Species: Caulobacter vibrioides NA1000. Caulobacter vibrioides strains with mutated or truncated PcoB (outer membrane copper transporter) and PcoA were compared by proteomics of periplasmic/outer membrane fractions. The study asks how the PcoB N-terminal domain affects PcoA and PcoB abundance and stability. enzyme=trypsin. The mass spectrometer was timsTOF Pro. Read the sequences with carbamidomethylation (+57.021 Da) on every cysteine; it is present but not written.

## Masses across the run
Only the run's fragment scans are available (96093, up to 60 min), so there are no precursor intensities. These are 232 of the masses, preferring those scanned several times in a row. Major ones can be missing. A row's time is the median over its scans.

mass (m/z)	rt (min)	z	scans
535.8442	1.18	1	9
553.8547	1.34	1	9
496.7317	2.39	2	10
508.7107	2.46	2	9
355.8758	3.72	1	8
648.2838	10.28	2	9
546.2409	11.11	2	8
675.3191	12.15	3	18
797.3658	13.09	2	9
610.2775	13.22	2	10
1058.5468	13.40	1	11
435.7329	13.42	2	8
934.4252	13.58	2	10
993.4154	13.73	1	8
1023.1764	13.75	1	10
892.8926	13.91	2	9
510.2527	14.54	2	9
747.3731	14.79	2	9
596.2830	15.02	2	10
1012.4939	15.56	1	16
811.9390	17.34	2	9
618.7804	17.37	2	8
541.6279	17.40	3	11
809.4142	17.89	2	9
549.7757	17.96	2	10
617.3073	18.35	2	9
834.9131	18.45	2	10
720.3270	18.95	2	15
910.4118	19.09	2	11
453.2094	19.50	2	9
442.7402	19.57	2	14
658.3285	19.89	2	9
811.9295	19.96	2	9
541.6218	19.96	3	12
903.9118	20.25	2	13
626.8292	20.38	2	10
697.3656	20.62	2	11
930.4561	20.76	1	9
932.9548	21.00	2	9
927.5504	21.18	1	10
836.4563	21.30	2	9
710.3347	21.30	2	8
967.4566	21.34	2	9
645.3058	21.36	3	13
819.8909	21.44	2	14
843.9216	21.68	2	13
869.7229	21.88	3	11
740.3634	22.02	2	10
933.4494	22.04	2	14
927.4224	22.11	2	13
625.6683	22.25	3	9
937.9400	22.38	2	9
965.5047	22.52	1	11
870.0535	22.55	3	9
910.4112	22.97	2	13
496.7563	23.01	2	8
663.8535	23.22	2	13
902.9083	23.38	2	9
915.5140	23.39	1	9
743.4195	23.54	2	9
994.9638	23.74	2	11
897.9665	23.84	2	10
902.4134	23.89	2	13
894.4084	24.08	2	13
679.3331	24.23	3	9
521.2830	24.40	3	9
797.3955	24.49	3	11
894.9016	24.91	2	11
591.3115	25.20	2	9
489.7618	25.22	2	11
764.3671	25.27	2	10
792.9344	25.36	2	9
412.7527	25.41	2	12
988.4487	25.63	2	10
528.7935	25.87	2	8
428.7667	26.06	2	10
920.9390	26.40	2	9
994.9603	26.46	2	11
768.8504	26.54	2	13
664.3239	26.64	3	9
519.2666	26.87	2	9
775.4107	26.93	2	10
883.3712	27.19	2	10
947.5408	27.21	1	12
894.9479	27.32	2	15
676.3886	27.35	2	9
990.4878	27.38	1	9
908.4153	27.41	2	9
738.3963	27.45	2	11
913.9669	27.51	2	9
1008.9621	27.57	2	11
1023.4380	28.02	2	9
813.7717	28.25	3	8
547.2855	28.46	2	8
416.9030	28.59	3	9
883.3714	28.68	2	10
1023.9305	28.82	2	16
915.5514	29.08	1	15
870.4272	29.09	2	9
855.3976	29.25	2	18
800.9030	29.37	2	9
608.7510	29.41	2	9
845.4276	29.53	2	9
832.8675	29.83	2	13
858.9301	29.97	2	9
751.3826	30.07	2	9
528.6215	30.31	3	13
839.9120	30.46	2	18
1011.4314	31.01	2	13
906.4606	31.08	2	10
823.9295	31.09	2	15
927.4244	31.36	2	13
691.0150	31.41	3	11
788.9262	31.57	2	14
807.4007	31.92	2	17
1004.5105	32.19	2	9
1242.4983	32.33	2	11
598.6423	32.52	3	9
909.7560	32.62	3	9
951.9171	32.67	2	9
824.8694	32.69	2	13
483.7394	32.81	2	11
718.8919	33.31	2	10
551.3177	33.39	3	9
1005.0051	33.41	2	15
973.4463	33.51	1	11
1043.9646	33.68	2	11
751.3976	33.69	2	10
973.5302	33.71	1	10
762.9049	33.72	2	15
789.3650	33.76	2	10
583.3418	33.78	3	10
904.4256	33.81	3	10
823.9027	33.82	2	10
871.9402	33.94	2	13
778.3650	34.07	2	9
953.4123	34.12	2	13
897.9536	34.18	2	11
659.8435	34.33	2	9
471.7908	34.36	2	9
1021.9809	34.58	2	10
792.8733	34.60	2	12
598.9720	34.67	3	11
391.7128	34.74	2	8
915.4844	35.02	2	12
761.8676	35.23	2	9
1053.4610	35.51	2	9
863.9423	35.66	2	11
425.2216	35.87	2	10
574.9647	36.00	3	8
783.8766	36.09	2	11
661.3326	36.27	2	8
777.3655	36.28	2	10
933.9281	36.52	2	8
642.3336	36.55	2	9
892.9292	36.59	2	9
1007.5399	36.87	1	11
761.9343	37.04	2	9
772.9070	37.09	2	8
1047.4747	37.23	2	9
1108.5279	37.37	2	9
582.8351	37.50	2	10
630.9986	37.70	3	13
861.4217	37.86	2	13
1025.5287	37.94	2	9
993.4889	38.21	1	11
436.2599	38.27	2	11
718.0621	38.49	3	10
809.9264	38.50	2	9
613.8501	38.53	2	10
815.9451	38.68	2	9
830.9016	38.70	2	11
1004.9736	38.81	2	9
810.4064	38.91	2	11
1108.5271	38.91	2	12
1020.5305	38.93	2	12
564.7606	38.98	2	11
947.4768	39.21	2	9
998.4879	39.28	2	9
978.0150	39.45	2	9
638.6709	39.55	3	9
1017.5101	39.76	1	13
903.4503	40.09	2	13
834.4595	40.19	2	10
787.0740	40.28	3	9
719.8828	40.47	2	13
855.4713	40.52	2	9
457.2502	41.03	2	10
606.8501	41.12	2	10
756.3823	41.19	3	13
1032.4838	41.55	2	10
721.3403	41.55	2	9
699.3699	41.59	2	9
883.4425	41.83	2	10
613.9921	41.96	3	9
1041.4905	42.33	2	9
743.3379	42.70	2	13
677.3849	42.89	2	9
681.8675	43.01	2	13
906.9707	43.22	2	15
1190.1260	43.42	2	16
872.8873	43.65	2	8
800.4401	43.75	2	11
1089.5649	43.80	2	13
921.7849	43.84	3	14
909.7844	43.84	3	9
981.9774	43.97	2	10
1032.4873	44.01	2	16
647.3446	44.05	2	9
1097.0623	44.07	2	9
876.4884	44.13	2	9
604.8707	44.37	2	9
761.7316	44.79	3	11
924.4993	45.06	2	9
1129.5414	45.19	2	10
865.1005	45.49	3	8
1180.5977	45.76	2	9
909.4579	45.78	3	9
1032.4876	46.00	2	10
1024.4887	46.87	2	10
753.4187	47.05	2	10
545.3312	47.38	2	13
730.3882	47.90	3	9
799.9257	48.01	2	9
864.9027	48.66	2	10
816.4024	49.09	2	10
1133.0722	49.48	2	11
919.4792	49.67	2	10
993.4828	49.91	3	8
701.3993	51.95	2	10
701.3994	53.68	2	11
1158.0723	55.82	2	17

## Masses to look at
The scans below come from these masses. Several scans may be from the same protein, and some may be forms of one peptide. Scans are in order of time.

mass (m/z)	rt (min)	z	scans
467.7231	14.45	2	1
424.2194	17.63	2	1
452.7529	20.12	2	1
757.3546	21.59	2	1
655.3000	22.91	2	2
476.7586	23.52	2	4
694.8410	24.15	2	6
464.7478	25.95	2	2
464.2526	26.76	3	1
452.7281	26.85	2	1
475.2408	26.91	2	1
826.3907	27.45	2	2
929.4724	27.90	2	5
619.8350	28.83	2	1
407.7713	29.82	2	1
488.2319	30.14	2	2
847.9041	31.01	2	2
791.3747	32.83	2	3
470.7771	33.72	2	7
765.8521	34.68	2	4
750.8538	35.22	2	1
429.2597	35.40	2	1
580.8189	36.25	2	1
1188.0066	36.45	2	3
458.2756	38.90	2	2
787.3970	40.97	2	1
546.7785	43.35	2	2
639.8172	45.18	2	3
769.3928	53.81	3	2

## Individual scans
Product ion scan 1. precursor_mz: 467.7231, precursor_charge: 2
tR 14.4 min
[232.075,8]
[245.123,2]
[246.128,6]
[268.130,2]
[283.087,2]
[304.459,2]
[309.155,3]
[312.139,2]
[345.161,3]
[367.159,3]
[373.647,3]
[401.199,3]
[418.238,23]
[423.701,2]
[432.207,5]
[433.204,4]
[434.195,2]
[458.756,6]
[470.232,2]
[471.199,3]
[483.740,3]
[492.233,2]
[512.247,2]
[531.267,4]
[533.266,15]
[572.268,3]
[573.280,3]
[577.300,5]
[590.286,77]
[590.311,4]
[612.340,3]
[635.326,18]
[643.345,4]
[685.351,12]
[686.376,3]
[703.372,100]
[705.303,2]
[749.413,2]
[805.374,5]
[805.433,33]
Annotation: y4+ at 418.238; y5+ +D at 533.266; y6+ +G at 590.286; y7+ +L at 703.372; y8++ +C at 432.207; b2+ +AC at 232.075; b3+ +L at 345.161; y2-NH3+ at 245.123; y6-H2O+ at 572.268; y7-H2O+ at 685.351; y8-NH3++ at 423.701
Putative IDs:
  ACLGDGVSR - confident, 99%
Source protein: Xanthine and CO dehydrogenases maturation factor, XdhC/CoxF family (CCNA_03692, A0A0H3CE19)

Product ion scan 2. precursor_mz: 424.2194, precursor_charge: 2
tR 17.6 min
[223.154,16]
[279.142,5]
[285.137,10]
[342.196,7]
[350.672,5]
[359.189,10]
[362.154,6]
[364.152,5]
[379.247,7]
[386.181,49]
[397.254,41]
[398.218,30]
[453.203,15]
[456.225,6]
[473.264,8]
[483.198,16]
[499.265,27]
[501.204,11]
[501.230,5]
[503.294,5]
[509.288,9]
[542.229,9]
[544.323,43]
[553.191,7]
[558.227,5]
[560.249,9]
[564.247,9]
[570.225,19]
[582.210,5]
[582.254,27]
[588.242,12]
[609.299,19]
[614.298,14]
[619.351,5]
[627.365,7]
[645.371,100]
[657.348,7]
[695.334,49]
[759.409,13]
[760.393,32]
Annotation: y3+ +HLK at 397.254; y4+ +F at 544.323; y5+ +T at 645.371; y6+ +D at 760.393; b5+ at 588.242; y3-H2O+ at 379.247; y5-H2O+ at 627.365; b5-H2O+ at 570.225; a5+ at 560.249; int(DTF) at 364.152; int(TFH) at 386.181; int(FHL) at 398.218; int(TFHL) at 499.265
Putative IDs:
  SDTFHLK - confident, 98%
Source protein: N-acetyl-glucosamine/N-acetyl-chitin oligosaccharide outer membrane transporter nagA (nagA, A0A0H3C6W8)

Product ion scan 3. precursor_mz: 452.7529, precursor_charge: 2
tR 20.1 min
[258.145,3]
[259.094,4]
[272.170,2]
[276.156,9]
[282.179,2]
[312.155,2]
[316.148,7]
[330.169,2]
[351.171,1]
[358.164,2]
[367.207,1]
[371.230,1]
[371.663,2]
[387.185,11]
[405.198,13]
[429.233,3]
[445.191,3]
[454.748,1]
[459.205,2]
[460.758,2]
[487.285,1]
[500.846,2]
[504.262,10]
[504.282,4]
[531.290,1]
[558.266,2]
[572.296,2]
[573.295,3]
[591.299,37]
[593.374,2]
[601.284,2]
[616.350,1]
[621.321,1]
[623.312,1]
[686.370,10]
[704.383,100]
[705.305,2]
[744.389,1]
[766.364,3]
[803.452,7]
Annotation: y2+ +EK at 276.156; y3+ +E at 405.198; y4+ +V at 504.262; y5+ +S at 591.299; y6+ +L at 704.383; y7+ +V at 803.452; y2-H2O+ at 258.145; y3-H2O+ at 387.185; y6-H2O+ at 686.370; int(EE) at 259.094; int(SVE) at 316.148; int(LSVE) at 429.233; int(SVEE) at 445.191
Putative IDs:
  TVLSVEEK - confident, 99%
Source protein: Hydroxymethylglutaryl-CoA lyase (CCNA_00500, A0A0H3C5J6)

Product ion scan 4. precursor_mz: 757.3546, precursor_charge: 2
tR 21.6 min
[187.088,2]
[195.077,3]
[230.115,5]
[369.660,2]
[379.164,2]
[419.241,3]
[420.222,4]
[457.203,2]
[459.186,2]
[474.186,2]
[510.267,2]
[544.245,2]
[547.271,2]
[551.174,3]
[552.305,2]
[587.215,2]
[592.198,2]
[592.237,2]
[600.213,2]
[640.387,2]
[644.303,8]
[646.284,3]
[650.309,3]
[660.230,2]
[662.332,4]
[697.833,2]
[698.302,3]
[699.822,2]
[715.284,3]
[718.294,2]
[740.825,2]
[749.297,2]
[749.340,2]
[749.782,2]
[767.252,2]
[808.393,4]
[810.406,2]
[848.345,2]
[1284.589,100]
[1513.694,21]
Annotation: y7+ at 808.393; y11+ at 1284.589; b2+ +TQ at 230.115; y6-NH3+ at 644.303; y12-H2O++ at 697.833; y12-NH3++ at 698.302; precursor+ at 1513.694
Putative IDs:
  TQPESYFNQSQGK - tentative, 60%
Source protein: N-acetyl-glucosamine/N-acetyl-chitin oligosaccharide outer membrane transporter nagA (nagA, A0A0H3C6W8), if the peptide is right

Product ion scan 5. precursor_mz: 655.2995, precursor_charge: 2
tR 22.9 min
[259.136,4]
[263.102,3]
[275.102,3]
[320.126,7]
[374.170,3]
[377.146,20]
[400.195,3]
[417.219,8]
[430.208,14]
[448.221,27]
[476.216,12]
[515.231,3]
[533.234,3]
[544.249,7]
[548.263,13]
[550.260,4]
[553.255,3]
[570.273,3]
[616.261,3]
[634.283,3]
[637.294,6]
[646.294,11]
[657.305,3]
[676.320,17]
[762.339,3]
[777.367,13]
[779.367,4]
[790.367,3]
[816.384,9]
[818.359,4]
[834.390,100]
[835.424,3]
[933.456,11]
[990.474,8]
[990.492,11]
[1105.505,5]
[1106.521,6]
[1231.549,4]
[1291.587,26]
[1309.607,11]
Annotation: y3+ +QNR at 417.219; y4+ +M at 548.263; y5+ +Q at 676.320; y6+ +T at 777.367; y7+ +G at 834.390; y8+ +V at 933.456; y9+ +G at 990.474; y10+ +D at 1105.505; y10++ at 553.255; b3+ +GFD at 320.126; b4+ +G at 377.146; b5+ +V at 476.216; b6+ +G at 533.234; b7+ +T at 634.283; b8+ +Q at 762.339; y3-NH3+ at 400.195; y7-H2O+ at 816.384; y10-H2O++ at 544.249; b6-H2O+ at 515.231; a5+ at 448.221; precursor-H2O++ at 646.294; int(FD) at 263.102
Putative IDs:
  GFDGVGTQMQNR - confident, 99%
Source protein: N-acetyl-glucosamine/N-acetyl-chitin oligosaccharide outer membrane transporter nagA (nagA, A0A0H3C6W8)

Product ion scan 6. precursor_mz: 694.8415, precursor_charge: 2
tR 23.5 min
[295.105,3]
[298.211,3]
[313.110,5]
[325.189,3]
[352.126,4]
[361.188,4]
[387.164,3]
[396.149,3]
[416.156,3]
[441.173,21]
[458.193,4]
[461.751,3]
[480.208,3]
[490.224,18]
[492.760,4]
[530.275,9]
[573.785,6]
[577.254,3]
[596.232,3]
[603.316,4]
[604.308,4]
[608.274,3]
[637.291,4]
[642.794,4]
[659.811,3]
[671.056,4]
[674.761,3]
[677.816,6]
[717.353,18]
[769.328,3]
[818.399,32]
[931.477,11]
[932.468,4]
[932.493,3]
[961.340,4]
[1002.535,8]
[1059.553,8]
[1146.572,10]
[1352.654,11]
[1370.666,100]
Annotation: y3+ +ADR at 361.188; y4+ +E at 490.224; y5+ +I at 603.316; y6+ +N at 717.353; y7+ +T at 818.399; y8+ +L at 931.477; y9+ +A at 1002.535; y10+ +G at 1059.553; y10++ at 530.275; y11+ +S at 1146.572; y11++ at 573.785; b4+ at 387.164; b5+ +A at 458.193; y9-H2O++ at 492.760; b3-NH3+ at 313.110; b5-NH3+ at 441.173
Putative IDs:
  QNSGALTNIEADR - confident, 99%
Source protein: Uncharacterized protein (CCNA_01119, A0A0H3C7C6)

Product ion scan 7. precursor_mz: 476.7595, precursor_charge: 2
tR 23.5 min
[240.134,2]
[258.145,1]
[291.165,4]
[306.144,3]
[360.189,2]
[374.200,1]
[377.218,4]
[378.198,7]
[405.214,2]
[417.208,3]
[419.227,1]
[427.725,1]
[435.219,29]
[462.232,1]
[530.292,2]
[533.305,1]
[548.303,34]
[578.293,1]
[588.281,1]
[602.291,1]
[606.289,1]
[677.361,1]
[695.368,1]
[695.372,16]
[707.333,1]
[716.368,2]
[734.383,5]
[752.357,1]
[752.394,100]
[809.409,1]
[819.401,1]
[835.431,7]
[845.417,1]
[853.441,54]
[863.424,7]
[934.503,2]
Annotation: no assignments
Putative IDs: no confident match

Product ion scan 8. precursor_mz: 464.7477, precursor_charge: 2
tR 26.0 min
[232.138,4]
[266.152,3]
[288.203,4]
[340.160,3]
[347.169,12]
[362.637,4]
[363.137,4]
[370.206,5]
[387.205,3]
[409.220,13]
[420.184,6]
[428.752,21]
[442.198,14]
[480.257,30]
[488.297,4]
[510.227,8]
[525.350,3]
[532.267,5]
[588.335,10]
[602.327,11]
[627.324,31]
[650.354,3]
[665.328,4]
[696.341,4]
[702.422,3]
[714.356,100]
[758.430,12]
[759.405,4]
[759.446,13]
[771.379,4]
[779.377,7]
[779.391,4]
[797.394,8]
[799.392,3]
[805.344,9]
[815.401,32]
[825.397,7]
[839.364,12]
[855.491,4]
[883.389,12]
Annotation: y3+ +AYR at 409.220; y4+ +A at 480.257; y5+ +F at 627.324; y6+ +S at 714.356; y7+ +T at 815.401; y6-H2O+ at 696.341; y7-H2O+ at 797.394
Putative IDs:
  LTSFAAYR - confident, 99%
Source protein: Acyltransferase family protein (CCNA_02906, A0A0H3CBT7)

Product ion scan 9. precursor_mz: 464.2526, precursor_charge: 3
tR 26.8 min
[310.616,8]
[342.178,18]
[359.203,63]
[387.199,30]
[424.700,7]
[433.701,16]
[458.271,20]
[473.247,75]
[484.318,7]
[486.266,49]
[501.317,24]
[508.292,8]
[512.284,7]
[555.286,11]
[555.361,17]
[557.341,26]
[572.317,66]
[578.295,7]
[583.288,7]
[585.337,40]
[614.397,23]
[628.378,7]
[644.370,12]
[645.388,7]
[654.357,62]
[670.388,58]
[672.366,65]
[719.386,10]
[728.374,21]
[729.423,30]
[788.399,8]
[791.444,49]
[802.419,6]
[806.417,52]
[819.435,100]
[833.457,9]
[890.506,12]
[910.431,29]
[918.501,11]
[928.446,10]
Annotation: y3+ +PSR at 359.203; y4+ +N at 473.247; y5+ +V at 572.317; y6+ +F at 719.386; y7+ +S at 806.417; b3+ +RTE at 387.199; b4+ +V at 486.266; b5+ +V at 585.337; b6+ +S at 672.366; b7+ +F at 819.435; b8+ +V at 918.501; y3-NH3+ at 342.178; y5-NH3+ at 555.286; y7-H2O+ at 788.399; b6-H2O+ at 654.357; b7-NH3+ at 802.419; a4+ at 458.271; a5+ at 557.341; a6+ at 644.370; a7+ at 791.444; a8+ at 890.506
Putative IDs:
  RTEVVSFVNPSR - confident, 99%
Source protein: Hydroxymethylglutaryl-CoA lyase (CCNA_00500, A0A0H3C5J6)

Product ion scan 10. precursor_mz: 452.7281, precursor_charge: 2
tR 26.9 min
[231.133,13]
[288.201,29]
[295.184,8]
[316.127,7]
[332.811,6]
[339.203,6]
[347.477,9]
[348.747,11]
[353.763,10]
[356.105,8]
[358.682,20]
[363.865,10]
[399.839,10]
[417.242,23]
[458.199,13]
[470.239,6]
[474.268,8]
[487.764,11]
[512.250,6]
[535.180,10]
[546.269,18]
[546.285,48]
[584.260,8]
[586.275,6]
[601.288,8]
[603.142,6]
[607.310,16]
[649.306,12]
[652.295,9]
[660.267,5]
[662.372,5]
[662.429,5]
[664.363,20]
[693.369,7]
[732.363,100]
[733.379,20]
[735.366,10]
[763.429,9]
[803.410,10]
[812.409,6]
Annotation: y2+ +LR at 288.201; y3+ +E at 417.242; y4+ +E at 546.285; y5+ +W at 732.363
Putative IDs:
  TAWEELR - confident, 99%
Source protein: Cytochrome c biogenesis ATP-binding export protein CcmA (ccmA, Q9A298)

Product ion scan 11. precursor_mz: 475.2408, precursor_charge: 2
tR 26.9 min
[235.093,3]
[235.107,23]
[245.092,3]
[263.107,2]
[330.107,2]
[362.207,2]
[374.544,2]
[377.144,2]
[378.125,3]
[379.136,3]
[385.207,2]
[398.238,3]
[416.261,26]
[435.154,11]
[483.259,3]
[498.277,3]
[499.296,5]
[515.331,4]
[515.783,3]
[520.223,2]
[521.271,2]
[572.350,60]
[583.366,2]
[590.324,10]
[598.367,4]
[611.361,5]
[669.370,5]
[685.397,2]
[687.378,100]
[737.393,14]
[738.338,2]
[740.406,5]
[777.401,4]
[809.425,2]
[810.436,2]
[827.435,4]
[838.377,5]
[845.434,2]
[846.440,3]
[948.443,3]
Annotation: y3+ +IQR at 416.261; y4+ +V at 515.331; y5+ +G at 572.350; y6+ +D at 687.378; b2+ +DF at 263.107; b3+ +D at 378.125; b4+ +G at 435.154; y6-H2O+ at 669.370; b2-H2O+ at 245.092; a2+ at 235.107; int(DGVI) at 385.207; int(GVIQ) at 398.238
Putative IDs:
  DFDGVIQR - confident, 99%
Source protein: N-acetyl-glucosamine/N-acetyl-chitin oligosaccharide outer membrane transporter nagA (nagA, A0A0H3C6W8)
Probably co-isolated: RAQAALESVGLGPR, 3+, precursor 475.60. Ions: b5+ at 498.277; y5+ at 499.296; y6+ at 598.367; b6+ at 611.361; y7+ at 685.397; b7+ at 740.406; b8+ at 827.435

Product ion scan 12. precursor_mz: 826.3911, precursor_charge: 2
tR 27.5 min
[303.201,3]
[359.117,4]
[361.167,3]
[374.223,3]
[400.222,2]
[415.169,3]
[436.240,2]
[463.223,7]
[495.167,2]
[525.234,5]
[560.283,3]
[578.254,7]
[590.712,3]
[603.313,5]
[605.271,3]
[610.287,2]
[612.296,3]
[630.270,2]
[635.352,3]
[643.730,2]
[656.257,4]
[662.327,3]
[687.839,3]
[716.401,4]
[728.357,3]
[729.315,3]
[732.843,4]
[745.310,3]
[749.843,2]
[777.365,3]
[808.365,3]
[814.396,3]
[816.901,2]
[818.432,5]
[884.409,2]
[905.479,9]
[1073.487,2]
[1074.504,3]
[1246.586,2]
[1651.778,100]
Annotation: y3+ +VGK at 303.201; y6+ +NGE at 603.313; y7+ +L at 716.401; y10+ +GWD at 1074.504; y12+ +GD at 1246.586; y13++ +K at 687.839; b5+ at 463.223; b6+ +D at 578.254; b10++ at 525.234; y8-NH3+ at 814.396
Putative IDs:
  GGYKGDGWDLNGEVGK - fairly confident, 90%
Source protein: N-acetyl-glucosamine/N-acetyl-chitin oligosaccharide outer membrane transporter nagA (nagA, A0A0H3C6W8)

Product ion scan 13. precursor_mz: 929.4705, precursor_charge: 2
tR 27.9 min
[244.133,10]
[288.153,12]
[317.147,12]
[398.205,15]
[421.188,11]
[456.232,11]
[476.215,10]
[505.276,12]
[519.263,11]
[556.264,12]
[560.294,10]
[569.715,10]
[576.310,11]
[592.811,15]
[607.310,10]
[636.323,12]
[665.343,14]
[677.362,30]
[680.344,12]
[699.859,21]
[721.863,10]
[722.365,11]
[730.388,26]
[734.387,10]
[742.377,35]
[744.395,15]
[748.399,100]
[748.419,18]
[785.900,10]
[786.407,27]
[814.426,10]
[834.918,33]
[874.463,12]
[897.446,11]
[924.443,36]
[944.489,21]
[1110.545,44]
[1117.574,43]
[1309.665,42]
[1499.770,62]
Annotation: no assignments
Putative IDs: unidentified

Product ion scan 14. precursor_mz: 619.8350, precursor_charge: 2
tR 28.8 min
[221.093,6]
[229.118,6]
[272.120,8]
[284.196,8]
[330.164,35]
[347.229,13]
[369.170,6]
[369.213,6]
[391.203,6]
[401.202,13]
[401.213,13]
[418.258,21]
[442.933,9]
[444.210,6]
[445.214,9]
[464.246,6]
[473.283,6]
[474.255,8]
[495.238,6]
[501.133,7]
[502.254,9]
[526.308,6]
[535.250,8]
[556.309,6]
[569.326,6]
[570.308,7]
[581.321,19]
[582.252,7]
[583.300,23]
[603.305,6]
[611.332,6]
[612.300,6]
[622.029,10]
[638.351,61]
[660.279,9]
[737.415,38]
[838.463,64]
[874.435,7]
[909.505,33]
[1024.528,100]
Annotation: y3+ +VTK at 347.229; y4+ +A at 418.258; y5+ +Y at 581.321; y6+ +G at 638.351; y7+ +V at 737.415; y7++ at 369.213; y8+ +T at 838.463; y9+ +A at 909.505; y10+ +D at 1024.528; b3+ +TLD at 330.164; b4+ +A at 401.202; b5+ +T at 502.254; b6-H2O+ at 583.300; b9-H2O+ at 874.435; a5+ at 474.255; precursor-NH3++ at 611.332; int(GY) at 221.093; int(LD) at 229.118
Putative IDs:
  TLDATVGYAVTK - confident, 99%
Source protein: N-acetyl-glucosamine/N-acetyl-chitin oligosaccharide outer membrane transporter nagA (nagA, A0A0H3C6W8)

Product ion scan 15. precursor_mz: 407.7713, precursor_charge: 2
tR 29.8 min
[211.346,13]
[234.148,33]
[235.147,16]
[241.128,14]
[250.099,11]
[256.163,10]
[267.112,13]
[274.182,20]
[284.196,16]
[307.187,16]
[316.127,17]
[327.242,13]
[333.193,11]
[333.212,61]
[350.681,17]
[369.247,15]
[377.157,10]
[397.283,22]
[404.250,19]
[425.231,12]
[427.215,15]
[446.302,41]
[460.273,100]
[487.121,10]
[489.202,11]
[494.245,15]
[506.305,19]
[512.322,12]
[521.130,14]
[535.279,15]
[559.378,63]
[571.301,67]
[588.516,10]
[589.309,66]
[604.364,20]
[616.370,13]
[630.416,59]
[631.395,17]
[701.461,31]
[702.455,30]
Annotation: y2+ +SK at 234.148; y3+ +V at 333.212; y4+ +I at 446.302; y5+ +L at 559.378; y6+ +A at 630.416; y7+ +A at 701.461; b3+ +LAA at 256.163; b4+ +L at 369.247
Putative IDs:
  LAALIVSK - confident, 99%
Source protein: Uncharacterized protein (CCNA_01119, A0A0H3C7C6)

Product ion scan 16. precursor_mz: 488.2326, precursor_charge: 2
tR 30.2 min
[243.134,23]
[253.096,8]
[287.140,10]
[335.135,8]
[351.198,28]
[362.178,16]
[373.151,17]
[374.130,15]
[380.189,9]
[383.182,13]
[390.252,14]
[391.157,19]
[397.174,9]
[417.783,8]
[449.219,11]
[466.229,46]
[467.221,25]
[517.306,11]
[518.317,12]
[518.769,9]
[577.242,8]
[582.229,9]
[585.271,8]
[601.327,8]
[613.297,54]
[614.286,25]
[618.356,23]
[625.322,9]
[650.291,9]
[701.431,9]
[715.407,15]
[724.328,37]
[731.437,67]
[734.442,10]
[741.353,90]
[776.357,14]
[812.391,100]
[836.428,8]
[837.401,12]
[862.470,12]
Annotation: y3+ +FGK at 351.198; y4+ +D at 466.229; y5+ +F at 613.297; y6+ +Q at 741.353; y7+ +A at 812.391; y6-NH3+ at 724.328; y6-H2O++ at 362.178; int(QFD) at 391.157
Putative IDs:
  YAQFDFGK - confident, 99%
Source protein: N-acetyl-glucosamine/N-acetyl-chitin oligosaccharide outer membrane transporter nagA (nagA, A0A0H3C6W8)

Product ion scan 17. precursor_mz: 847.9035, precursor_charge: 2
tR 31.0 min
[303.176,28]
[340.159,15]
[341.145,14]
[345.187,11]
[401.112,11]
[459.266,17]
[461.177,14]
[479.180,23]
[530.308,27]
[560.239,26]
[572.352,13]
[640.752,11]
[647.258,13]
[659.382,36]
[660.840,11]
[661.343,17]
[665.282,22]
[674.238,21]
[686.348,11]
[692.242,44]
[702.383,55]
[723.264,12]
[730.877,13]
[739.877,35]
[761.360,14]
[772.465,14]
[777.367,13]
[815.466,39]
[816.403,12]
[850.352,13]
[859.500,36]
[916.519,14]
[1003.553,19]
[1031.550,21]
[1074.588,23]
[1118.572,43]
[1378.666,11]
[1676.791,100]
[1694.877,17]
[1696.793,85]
Annotation: y3+ +GAR at 303.176; y5+ +NL at 530.308; y7+ +TA at 702.383; y8+ +L at 815.466; y9+ +T at 916.519; y10+ +S at 1003.553; y11+ +A at 1074.588; y13++ +SC at 661.343; y14+ +G at 1378.666; b5+ at 461.177; b7+ +CA at 692.242; b7-H2O+ at 674.238
Putative IDs:
  GCVGSCASTLTANLGAR - confident, 99%
Source protein: N-acetyl-glucosamine/N-acetyl-chitin oligosaccharide outer membrane transporter nagA (nagA, A0A0H3C6W8)
Probably co-isolated: M[+15.9949]TETVSGDSISLGQVR, 2+, precursor 848.41. Ions: y4+ at 459.266; b4+ at 479.180; y5+ at 572.352; y6+ at 659.382; b6+ at 665.282; y7+ at 772.465; y8+ at 859.500; y11+ at 1118.572

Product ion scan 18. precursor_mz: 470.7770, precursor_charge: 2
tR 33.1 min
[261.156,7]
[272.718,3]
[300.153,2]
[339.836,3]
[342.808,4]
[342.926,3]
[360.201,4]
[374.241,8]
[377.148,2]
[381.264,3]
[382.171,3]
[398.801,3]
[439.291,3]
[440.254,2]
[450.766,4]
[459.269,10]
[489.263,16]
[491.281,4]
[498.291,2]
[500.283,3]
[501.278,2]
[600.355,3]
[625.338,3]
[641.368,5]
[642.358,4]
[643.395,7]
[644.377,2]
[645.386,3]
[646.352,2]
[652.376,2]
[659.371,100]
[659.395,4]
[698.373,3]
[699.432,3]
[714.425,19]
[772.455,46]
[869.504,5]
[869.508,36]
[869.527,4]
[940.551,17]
Annotation: y3+ +GGK at 261.156; y4+ +L at 374.241; y5+ +D at 489.263; y7+ +GL at 659.371; y8+ +I at 772.455; y9+ +P at 869.508; y7-H2O+ at 641.368; precursor+ at 940.551
Putative IDs:
  APIGLDLGGK - confident, 99%
Source protein: Xanthine and CO dehydrogenases maturation factor, XdhC/CoxF family (CCNA_03692, A0A0H3CE19)

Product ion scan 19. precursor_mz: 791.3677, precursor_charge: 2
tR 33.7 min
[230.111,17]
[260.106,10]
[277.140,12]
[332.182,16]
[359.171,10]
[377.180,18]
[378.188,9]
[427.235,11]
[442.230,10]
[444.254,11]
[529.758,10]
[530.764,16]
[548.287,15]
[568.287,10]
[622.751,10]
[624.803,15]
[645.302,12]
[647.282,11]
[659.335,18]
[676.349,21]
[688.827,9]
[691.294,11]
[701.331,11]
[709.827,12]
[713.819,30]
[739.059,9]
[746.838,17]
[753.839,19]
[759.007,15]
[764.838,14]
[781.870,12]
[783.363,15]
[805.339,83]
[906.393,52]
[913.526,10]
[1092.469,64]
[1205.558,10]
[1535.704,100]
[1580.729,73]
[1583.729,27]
Annotation: y6+ at 691.294; y8+ +GG at 805.339; y9+ +T at 906.393; y10+ +W at 1092.469; y11+ +L at 1205.558; b3+ +FQT at 377.180; b5+ +LW at 676.349; y12-NH3++ at 645.302; b3-H2O+ at 359.171
Putative IDs:
  FQTLWTGGNEDSAR - fairly confident, 90%
Source protein: Cytochrome c biogenesis ATP-binding export protein CcmA (ccmA, Q9A298)

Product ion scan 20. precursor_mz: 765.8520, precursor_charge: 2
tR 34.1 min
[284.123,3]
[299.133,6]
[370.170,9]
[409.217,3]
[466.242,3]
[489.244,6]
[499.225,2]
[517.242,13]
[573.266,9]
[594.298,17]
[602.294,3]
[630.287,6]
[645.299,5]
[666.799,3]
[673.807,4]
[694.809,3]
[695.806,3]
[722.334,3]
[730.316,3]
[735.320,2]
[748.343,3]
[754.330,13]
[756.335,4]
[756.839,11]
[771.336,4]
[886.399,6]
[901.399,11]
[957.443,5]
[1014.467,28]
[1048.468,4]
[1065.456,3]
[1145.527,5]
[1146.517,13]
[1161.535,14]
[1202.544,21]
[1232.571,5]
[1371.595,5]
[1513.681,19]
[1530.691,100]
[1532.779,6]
Annotation: y4+ at 489.244; y7+ +SYF at 886.399; y8+ +A at 957.443; y9+ +G at 1014.467; y10+ +F at 1161.535; y11+ +A at 1232.571; y12++ +N at 673.807; y13++ +P at 722.334; b3+ +SPN at 299.133; b4+ +A at 370.170; b5+ +F at 517.242; b7+ +GA at 645.299; b5-H2O+ at 499.225; precursor-H2O++ at 756.839; precursor+ at 1530.691
Putative IDs:
  SPNAFGASYFEQGR - confident, 99%
Source protein: N-acetyl-glucosamine/N-acetyl-chitin oligosaccharide outer membrane transporter nagA (nagA, A0A0H3C6W8)
Probably co-isolated: AAGEGPFFCGAGAYR, 2+, precursor 765.84. Ions: y3+ at 409.217; y4+ at 466.242; y6+ at 594.298; b7+ at 630.287; y7+ at 754.330; y8+ at 901.399; y9+ at 1048.468; y10+ at 1145.527; y11+ at 1202.544

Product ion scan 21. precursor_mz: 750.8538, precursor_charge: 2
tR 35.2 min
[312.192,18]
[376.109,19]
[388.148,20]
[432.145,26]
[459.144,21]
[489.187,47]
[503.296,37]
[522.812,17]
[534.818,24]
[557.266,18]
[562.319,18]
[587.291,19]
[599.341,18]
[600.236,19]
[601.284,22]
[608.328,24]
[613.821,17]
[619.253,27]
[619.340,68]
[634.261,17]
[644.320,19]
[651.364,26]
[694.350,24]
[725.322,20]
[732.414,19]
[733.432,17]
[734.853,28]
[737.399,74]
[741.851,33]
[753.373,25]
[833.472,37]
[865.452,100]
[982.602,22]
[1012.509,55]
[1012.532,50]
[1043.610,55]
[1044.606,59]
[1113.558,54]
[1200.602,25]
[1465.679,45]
Annotation: y4+ at 503.296; y6+ +SF at 737.399; y8+ +GA at 865.452; y9+ +F at 1012.532; y10+ +T at 1113.558; y11+ +S at 1200.602; b4+ at 388.148; b5+ +T at 489.187; precursor-H2O++ at 741.851
Putative IDs:
  NADSTFGASFSIQR - fairly confident, 90%
Source protein: N-acetyl-glucosamine/N-acetyl-chitin oligosaccharide outer membrane transporter nagA (nagA, A0A0H3C6W8)

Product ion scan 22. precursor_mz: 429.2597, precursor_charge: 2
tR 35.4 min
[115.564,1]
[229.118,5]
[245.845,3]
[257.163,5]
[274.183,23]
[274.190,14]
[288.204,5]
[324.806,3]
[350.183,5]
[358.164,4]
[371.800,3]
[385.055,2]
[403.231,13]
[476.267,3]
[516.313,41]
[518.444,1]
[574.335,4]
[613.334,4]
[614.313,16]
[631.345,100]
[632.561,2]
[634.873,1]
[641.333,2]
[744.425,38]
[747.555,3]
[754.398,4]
Annotation: y2+ +VR at 274.190; y3+ +E at 403.231; y4+ +L at 516.313; y5+ +D at 631.345; y6+ +L at 744.425; y2-NH3+ at 257.163; y5-H2O+ at 613.334; y5-NH3+ at 614.313; int(LD) at 229.118; int(DLE) at 358.164
Putative IDs:
  LLDLEVR - confident, 99%
Source protein: Cytochrome c biogenesis ATP-binding export protein CcmA (ccmA, Q9A298)

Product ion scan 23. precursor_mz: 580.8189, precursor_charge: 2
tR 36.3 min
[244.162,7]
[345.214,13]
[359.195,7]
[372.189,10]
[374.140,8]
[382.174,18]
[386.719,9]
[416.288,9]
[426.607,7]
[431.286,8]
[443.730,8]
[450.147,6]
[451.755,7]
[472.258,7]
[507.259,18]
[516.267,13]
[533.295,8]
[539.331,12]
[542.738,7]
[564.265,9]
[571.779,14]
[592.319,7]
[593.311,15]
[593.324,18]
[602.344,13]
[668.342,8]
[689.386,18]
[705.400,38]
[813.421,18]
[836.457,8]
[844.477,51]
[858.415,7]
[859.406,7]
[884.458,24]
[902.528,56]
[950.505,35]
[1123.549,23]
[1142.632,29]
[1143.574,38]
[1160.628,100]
Annotation: y4+ at 416.288; y6+ +GE at 602.344; y7+ +S at 689.386; y8+ +F at 836.457; y9+ +N at 950.505; b4+ at 472.258
Putative IDs:
  PLNFSGELVGK - fairly confident, 90%
Source protein: Uncharacterized protein (CCNA_00076, A0A0H3C5W4)

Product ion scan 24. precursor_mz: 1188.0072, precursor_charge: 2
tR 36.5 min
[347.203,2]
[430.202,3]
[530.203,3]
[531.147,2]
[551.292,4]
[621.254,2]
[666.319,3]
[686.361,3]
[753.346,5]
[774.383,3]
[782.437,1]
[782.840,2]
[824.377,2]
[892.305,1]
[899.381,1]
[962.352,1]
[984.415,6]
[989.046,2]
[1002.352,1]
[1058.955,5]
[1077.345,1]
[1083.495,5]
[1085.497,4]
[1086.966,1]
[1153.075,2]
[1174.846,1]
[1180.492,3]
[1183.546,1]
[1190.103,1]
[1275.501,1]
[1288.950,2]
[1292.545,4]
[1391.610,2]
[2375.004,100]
Annotation: y3+ +ATR at 347.203; y5+ +GF at 551.292; y6+ +D at 666.319; y7+ +S at 753.346; y8+ +A at 824.377; y9+ +C at 984.415; y10+ +V at 1083.495; b12+ at 1292.545; b13+ +V at 1391.610; b9-H2O+ at 962.352; b10-NH3+ at 1077.345; b12-NH3+ at 1275.501; precursor+ at 2375.004
Putative IDs:
  CVSTGCDEANVVVCASDGFATR - fairly confident, 90%
Source protein: Hydroxymethylglutaryl-CoA lyase (CCNA_00500, A0A0H3C5J6)

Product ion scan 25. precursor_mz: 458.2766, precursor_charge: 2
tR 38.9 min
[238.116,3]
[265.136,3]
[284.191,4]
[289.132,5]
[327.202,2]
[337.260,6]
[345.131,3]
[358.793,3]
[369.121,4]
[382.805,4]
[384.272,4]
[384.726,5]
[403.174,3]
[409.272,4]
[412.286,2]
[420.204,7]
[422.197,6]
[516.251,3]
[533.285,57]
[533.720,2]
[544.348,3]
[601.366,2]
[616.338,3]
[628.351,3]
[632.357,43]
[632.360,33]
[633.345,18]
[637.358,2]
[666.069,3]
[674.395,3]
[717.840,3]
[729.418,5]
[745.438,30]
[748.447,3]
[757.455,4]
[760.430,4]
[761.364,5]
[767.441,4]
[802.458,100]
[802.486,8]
Annotation: y3+ +NMR at 420.204; y4+ +L at 533.285; y5+ +V at 632.357; y6+ +L at 745.438; y7+ +G at 802.458; y2-NH3+ at 289.132; y3-NH3+ at 403.174; y4-NH3+ at 516.251; int(VLN) at 327.202
Putative IDs:
  IGLVLNMR - confident, 99%
Source protein: Hydroxymethylglutaryl-CoA lyase (CCNA_00500, A0A0H3C5J6)

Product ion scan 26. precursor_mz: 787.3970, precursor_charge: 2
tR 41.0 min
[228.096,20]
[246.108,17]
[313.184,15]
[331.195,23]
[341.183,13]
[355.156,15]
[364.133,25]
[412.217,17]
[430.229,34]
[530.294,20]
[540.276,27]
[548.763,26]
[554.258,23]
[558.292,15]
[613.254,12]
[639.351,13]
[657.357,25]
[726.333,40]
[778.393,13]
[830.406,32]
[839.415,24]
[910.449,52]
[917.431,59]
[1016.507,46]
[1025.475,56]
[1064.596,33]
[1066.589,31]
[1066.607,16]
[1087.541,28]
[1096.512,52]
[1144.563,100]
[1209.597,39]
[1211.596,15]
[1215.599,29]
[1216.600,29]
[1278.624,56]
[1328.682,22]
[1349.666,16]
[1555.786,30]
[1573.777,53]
Annotation: y4+ at 554.258; y6+ +YL at 830.406; y7+ +S at 917.431; y8+ +V at 1016.507; y9+ +A at 1087.541; y10+ +G at 1144.563; y11+ +A at 1215.599; y12+ +I at 1328.682; b3+ +SGT at 246.108; b5+ +IA at 430.229; b7+ +GA at 558.292; b8+ +V at 657.357; b3-H2O+ at 228.096; b4-H2O+ at 341.183; b5-H2O+ at 412.217; b7-H2O+ at 540.276; b8-H2O+ at 639.351; a7+ at 530.294; precursor-H2O++ at 778.393; precursor+ at 1573.777; y11+ 13C at 1216.600
Putative IDs:
  SGTIAGAVSYLYTDR - confident, 99%
Source protein: N-acetyl-glucosamine/N-acetyl-chitin oligosaccharide outer membrane transporter nagA (nagA, A0A0H3C6W8)

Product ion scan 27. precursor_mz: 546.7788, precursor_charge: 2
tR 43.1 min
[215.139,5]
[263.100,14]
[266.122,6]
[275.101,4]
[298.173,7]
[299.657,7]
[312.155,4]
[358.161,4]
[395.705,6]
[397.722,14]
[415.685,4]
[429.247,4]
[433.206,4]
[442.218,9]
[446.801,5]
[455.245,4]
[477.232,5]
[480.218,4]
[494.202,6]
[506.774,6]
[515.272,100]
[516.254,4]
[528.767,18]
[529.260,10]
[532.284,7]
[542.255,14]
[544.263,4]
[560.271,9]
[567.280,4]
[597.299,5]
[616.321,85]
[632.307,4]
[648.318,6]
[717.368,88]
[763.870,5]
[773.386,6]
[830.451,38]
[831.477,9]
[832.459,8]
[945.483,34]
Annotation: y4+ at 515.272; y5+ +T at 616.321; y6+ +T at 717.368; y7+ +L at 830.451; y8+ +D at 945.483; b2+ +FD at 263.100; b4+ +LT at 477.232; y5-H2O++ at 299.657; b5-H2O+ at 560.271; int(LT) at 215.139
Putative IDs:
  FDLTTPWGR - confident, 99%
Source protein: Protein tyrosine phosphatase CtpA (ctpA, A0A0H3C5L5)

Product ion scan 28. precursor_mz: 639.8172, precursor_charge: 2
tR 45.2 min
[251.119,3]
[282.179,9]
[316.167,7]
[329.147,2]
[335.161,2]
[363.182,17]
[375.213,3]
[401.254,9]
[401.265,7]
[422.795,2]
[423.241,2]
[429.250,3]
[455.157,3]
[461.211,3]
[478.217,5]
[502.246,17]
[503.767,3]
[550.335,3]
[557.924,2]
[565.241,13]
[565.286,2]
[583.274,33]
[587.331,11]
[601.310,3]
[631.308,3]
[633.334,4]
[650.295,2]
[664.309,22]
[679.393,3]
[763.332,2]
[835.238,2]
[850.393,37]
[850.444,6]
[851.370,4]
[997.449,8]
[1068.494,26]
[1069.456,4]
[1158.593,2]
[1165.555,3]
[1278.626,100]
Annotation: y3+ +GMR at 363.182; y4+ +D at 478.217; y5+ +S at 565.241; y6+ +V at 664.309; y7+ +W at 850.393; y8+ +F at 997.449; y9+ +A at 1068.494; y10+ +P at 1165.555; y10++ at 583.274; b3+ +LPA at 282.179; b4+ +F at 429.250; a4+ at 401.254; precursor-NH3++ at 631.308; precursor+ at 1278.626; int(PAF) at 316.167; int(PAFW) at 502.246; int(PAFWV) at 601.310
Putative IDs:
  LPAFWVSDGMR - confident, 99%
Source protein: Xanthine and CO dehydrogenases maturation factor, XdhC/CoxF family (CCNA_03692, A0A0H3CE19)

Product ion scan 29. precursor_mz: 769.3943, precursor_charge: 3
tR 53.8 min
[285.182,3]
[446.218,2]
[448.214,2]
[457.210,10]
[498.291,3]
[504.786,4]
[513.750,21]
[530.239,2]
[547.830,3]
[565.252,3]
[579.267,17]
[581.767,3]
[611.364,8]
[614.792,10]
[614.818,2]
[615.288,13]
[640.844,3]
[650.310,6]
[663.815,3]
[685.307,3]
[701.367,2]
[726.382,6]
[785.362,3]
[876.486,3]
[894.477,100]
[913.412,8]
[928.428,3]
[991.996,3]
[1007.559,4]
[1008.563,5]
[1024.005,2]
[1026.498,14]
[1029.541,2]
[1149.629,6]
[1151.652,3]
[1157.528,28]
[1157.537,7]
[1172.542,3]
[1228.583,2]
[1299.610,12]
Annotation: y5+ at 611.364; y6+ +D at 726.382; y8+ +PA at 894.477; y9+ +L at 1007.559; y11+ +AA at 1149.629; y12++ +M at 640.844; b9+ at 913.412; b10+ +I at 1026.498; b11+ +M at 1157.537; b12+ +A at 1228.583; b13+ +A at 1299.610; y9+ 13C at 1008.563
Putative IDs:
  VPQMAGAEEIMAALPADLVHSR - fairly confident, 85%
Source protein: Hydroxymethylglutaryl-CoA lyase (CCNA_00500, A0A0H3C5J6)

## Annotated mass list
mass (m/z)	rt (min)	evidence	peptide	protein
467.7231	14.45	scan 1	ACLGDGVSR	Xanthine and CO dehydrogenases maturation factor, XdhC/CoxF family (A0A0H3CE19)
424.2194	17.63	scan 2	SDTFHLK	nagA
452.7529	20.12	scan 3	TVLSVEEK	Hydroxymethylglutaryl-CoA lyase (A0A0H3C5J6)
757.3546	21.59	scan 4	TQPESYFNQSQGK (uncertain)	nagA, if the peptide is right
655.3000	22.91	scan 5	GFDGVGTQMQNR	nagA
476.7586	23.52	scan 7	no label	-
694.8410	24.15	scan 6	QNSGALTNIEADR	Uncharacterized protein (A0A0H3C7C6)
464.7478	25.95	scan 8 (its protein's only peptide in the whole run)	LTSFAAYR	Acyltransferase family protein (A0A0H3CBT7) (rests on one peptide)
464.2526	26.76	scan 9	RTEVVSFVNPSR	Hydroxymethylglutaryl-CoA lyase (A0A0H3C5J6)
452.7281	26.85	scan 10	TAWEELR	ccmA
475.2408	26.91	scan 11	DFDGVIQR	nagA
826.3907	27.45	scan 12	GGYKGDGWDLNGEVGK	nagA
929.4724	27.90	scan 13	no label	-
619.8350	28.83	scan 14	TLDATVGYAVTK	nagA
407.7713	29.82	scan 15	LAALIVSK	Uncharacterized protein (A0A0H3C7C6)
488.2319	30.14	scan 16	YAQFDFGK	nagA
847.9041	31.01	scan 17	GCVGSCASTLTANLGAR	nagA
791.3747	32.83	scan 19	FQTLWTGGNEDSAR	ccmA
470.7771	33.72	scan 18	APIGLDLGGK	Xanthine and CO dehydrogenases maturation factor, XdhC/CoxF family (A0A0H3CE19)
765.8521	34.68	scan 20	SPNAFGASYFEQGR	nagA
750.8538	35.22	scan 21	NADSTFGASFSIQR	nagA
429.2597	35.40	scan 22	LLDLEVR	ccmA
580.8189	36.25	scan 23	PLNFSGELVGK	Uncharacterized protein (A0A0H3C5W4)
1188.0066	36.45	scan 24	CVSTGCDEANVVVCASDGFATR	Hydroxymethylglutaryl-CoA lyase (A0A0H3C5J6)
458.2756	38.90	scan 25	IGLVLNMR	Hydroxymethylglutaryl-CoA lyase (A0A0H3C5J6)
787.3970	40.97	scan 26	SGTIAGAVSYLYTDR	nagA
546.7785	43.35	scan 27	FDLTTPWGR	ctpA
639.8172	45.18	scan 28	LPAFWVSDGMR	Xanthine and CO dehydrogenases maturation factor, XdhC/CoxF family (A0A0H3CE19)
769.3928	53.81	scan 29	VPQMAGAEEIMAALPADLVHSR	Hydroxymethylglutaryl-CoA lyase (A0A0H3C5J6)

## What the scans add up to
- Scans 1, 18 and 28: 3 peptides of Xanthine and CO dehydrogenases maturation factor, XdhC/CoxF family (CCNA_03692, A0A0H3CE19). These scans cover residues 114-122, 168-178 and 321-330 of its 360 residues.
- Scans 2, 5, 11, 12, 14, 16, 17, 20, 21 and 26: 10 peptides of N-acetyl-glucosamine/N-acetyl-chitin oligosaccharide outer membrane transporter nagA (nagA, A0A0H3C6W8). These scans cover residues 175-189, 205-218, 254-284, 368-390, 459-474, 517-528 and 834-845 of its 889 residues. Scan 4 may belong here too.
- Scans 3, 9, 24, 25 and 29: 5 peptides of Hydroxymethylglutaryl-CoA lyase (CCNA_00500, A0A0H3C5J6). These scans cover residues 21-28, 42-83 and 88-109 of its 299 residues.
- Scans 6 and 15: 2 peptides of Uncharacterized protein (CCNA_01119, A0A0H3C7C6). These scans cover residues 59-66 and 106-118 of its 126 residues.
- Scans 10, 19 and 22: 3 peptides of Cytochrome c biogenesis ATP-binding export protein CcmA (ccmA, Q9A298). These scans cover residues 94-114 and 125-131 of its 204 residues.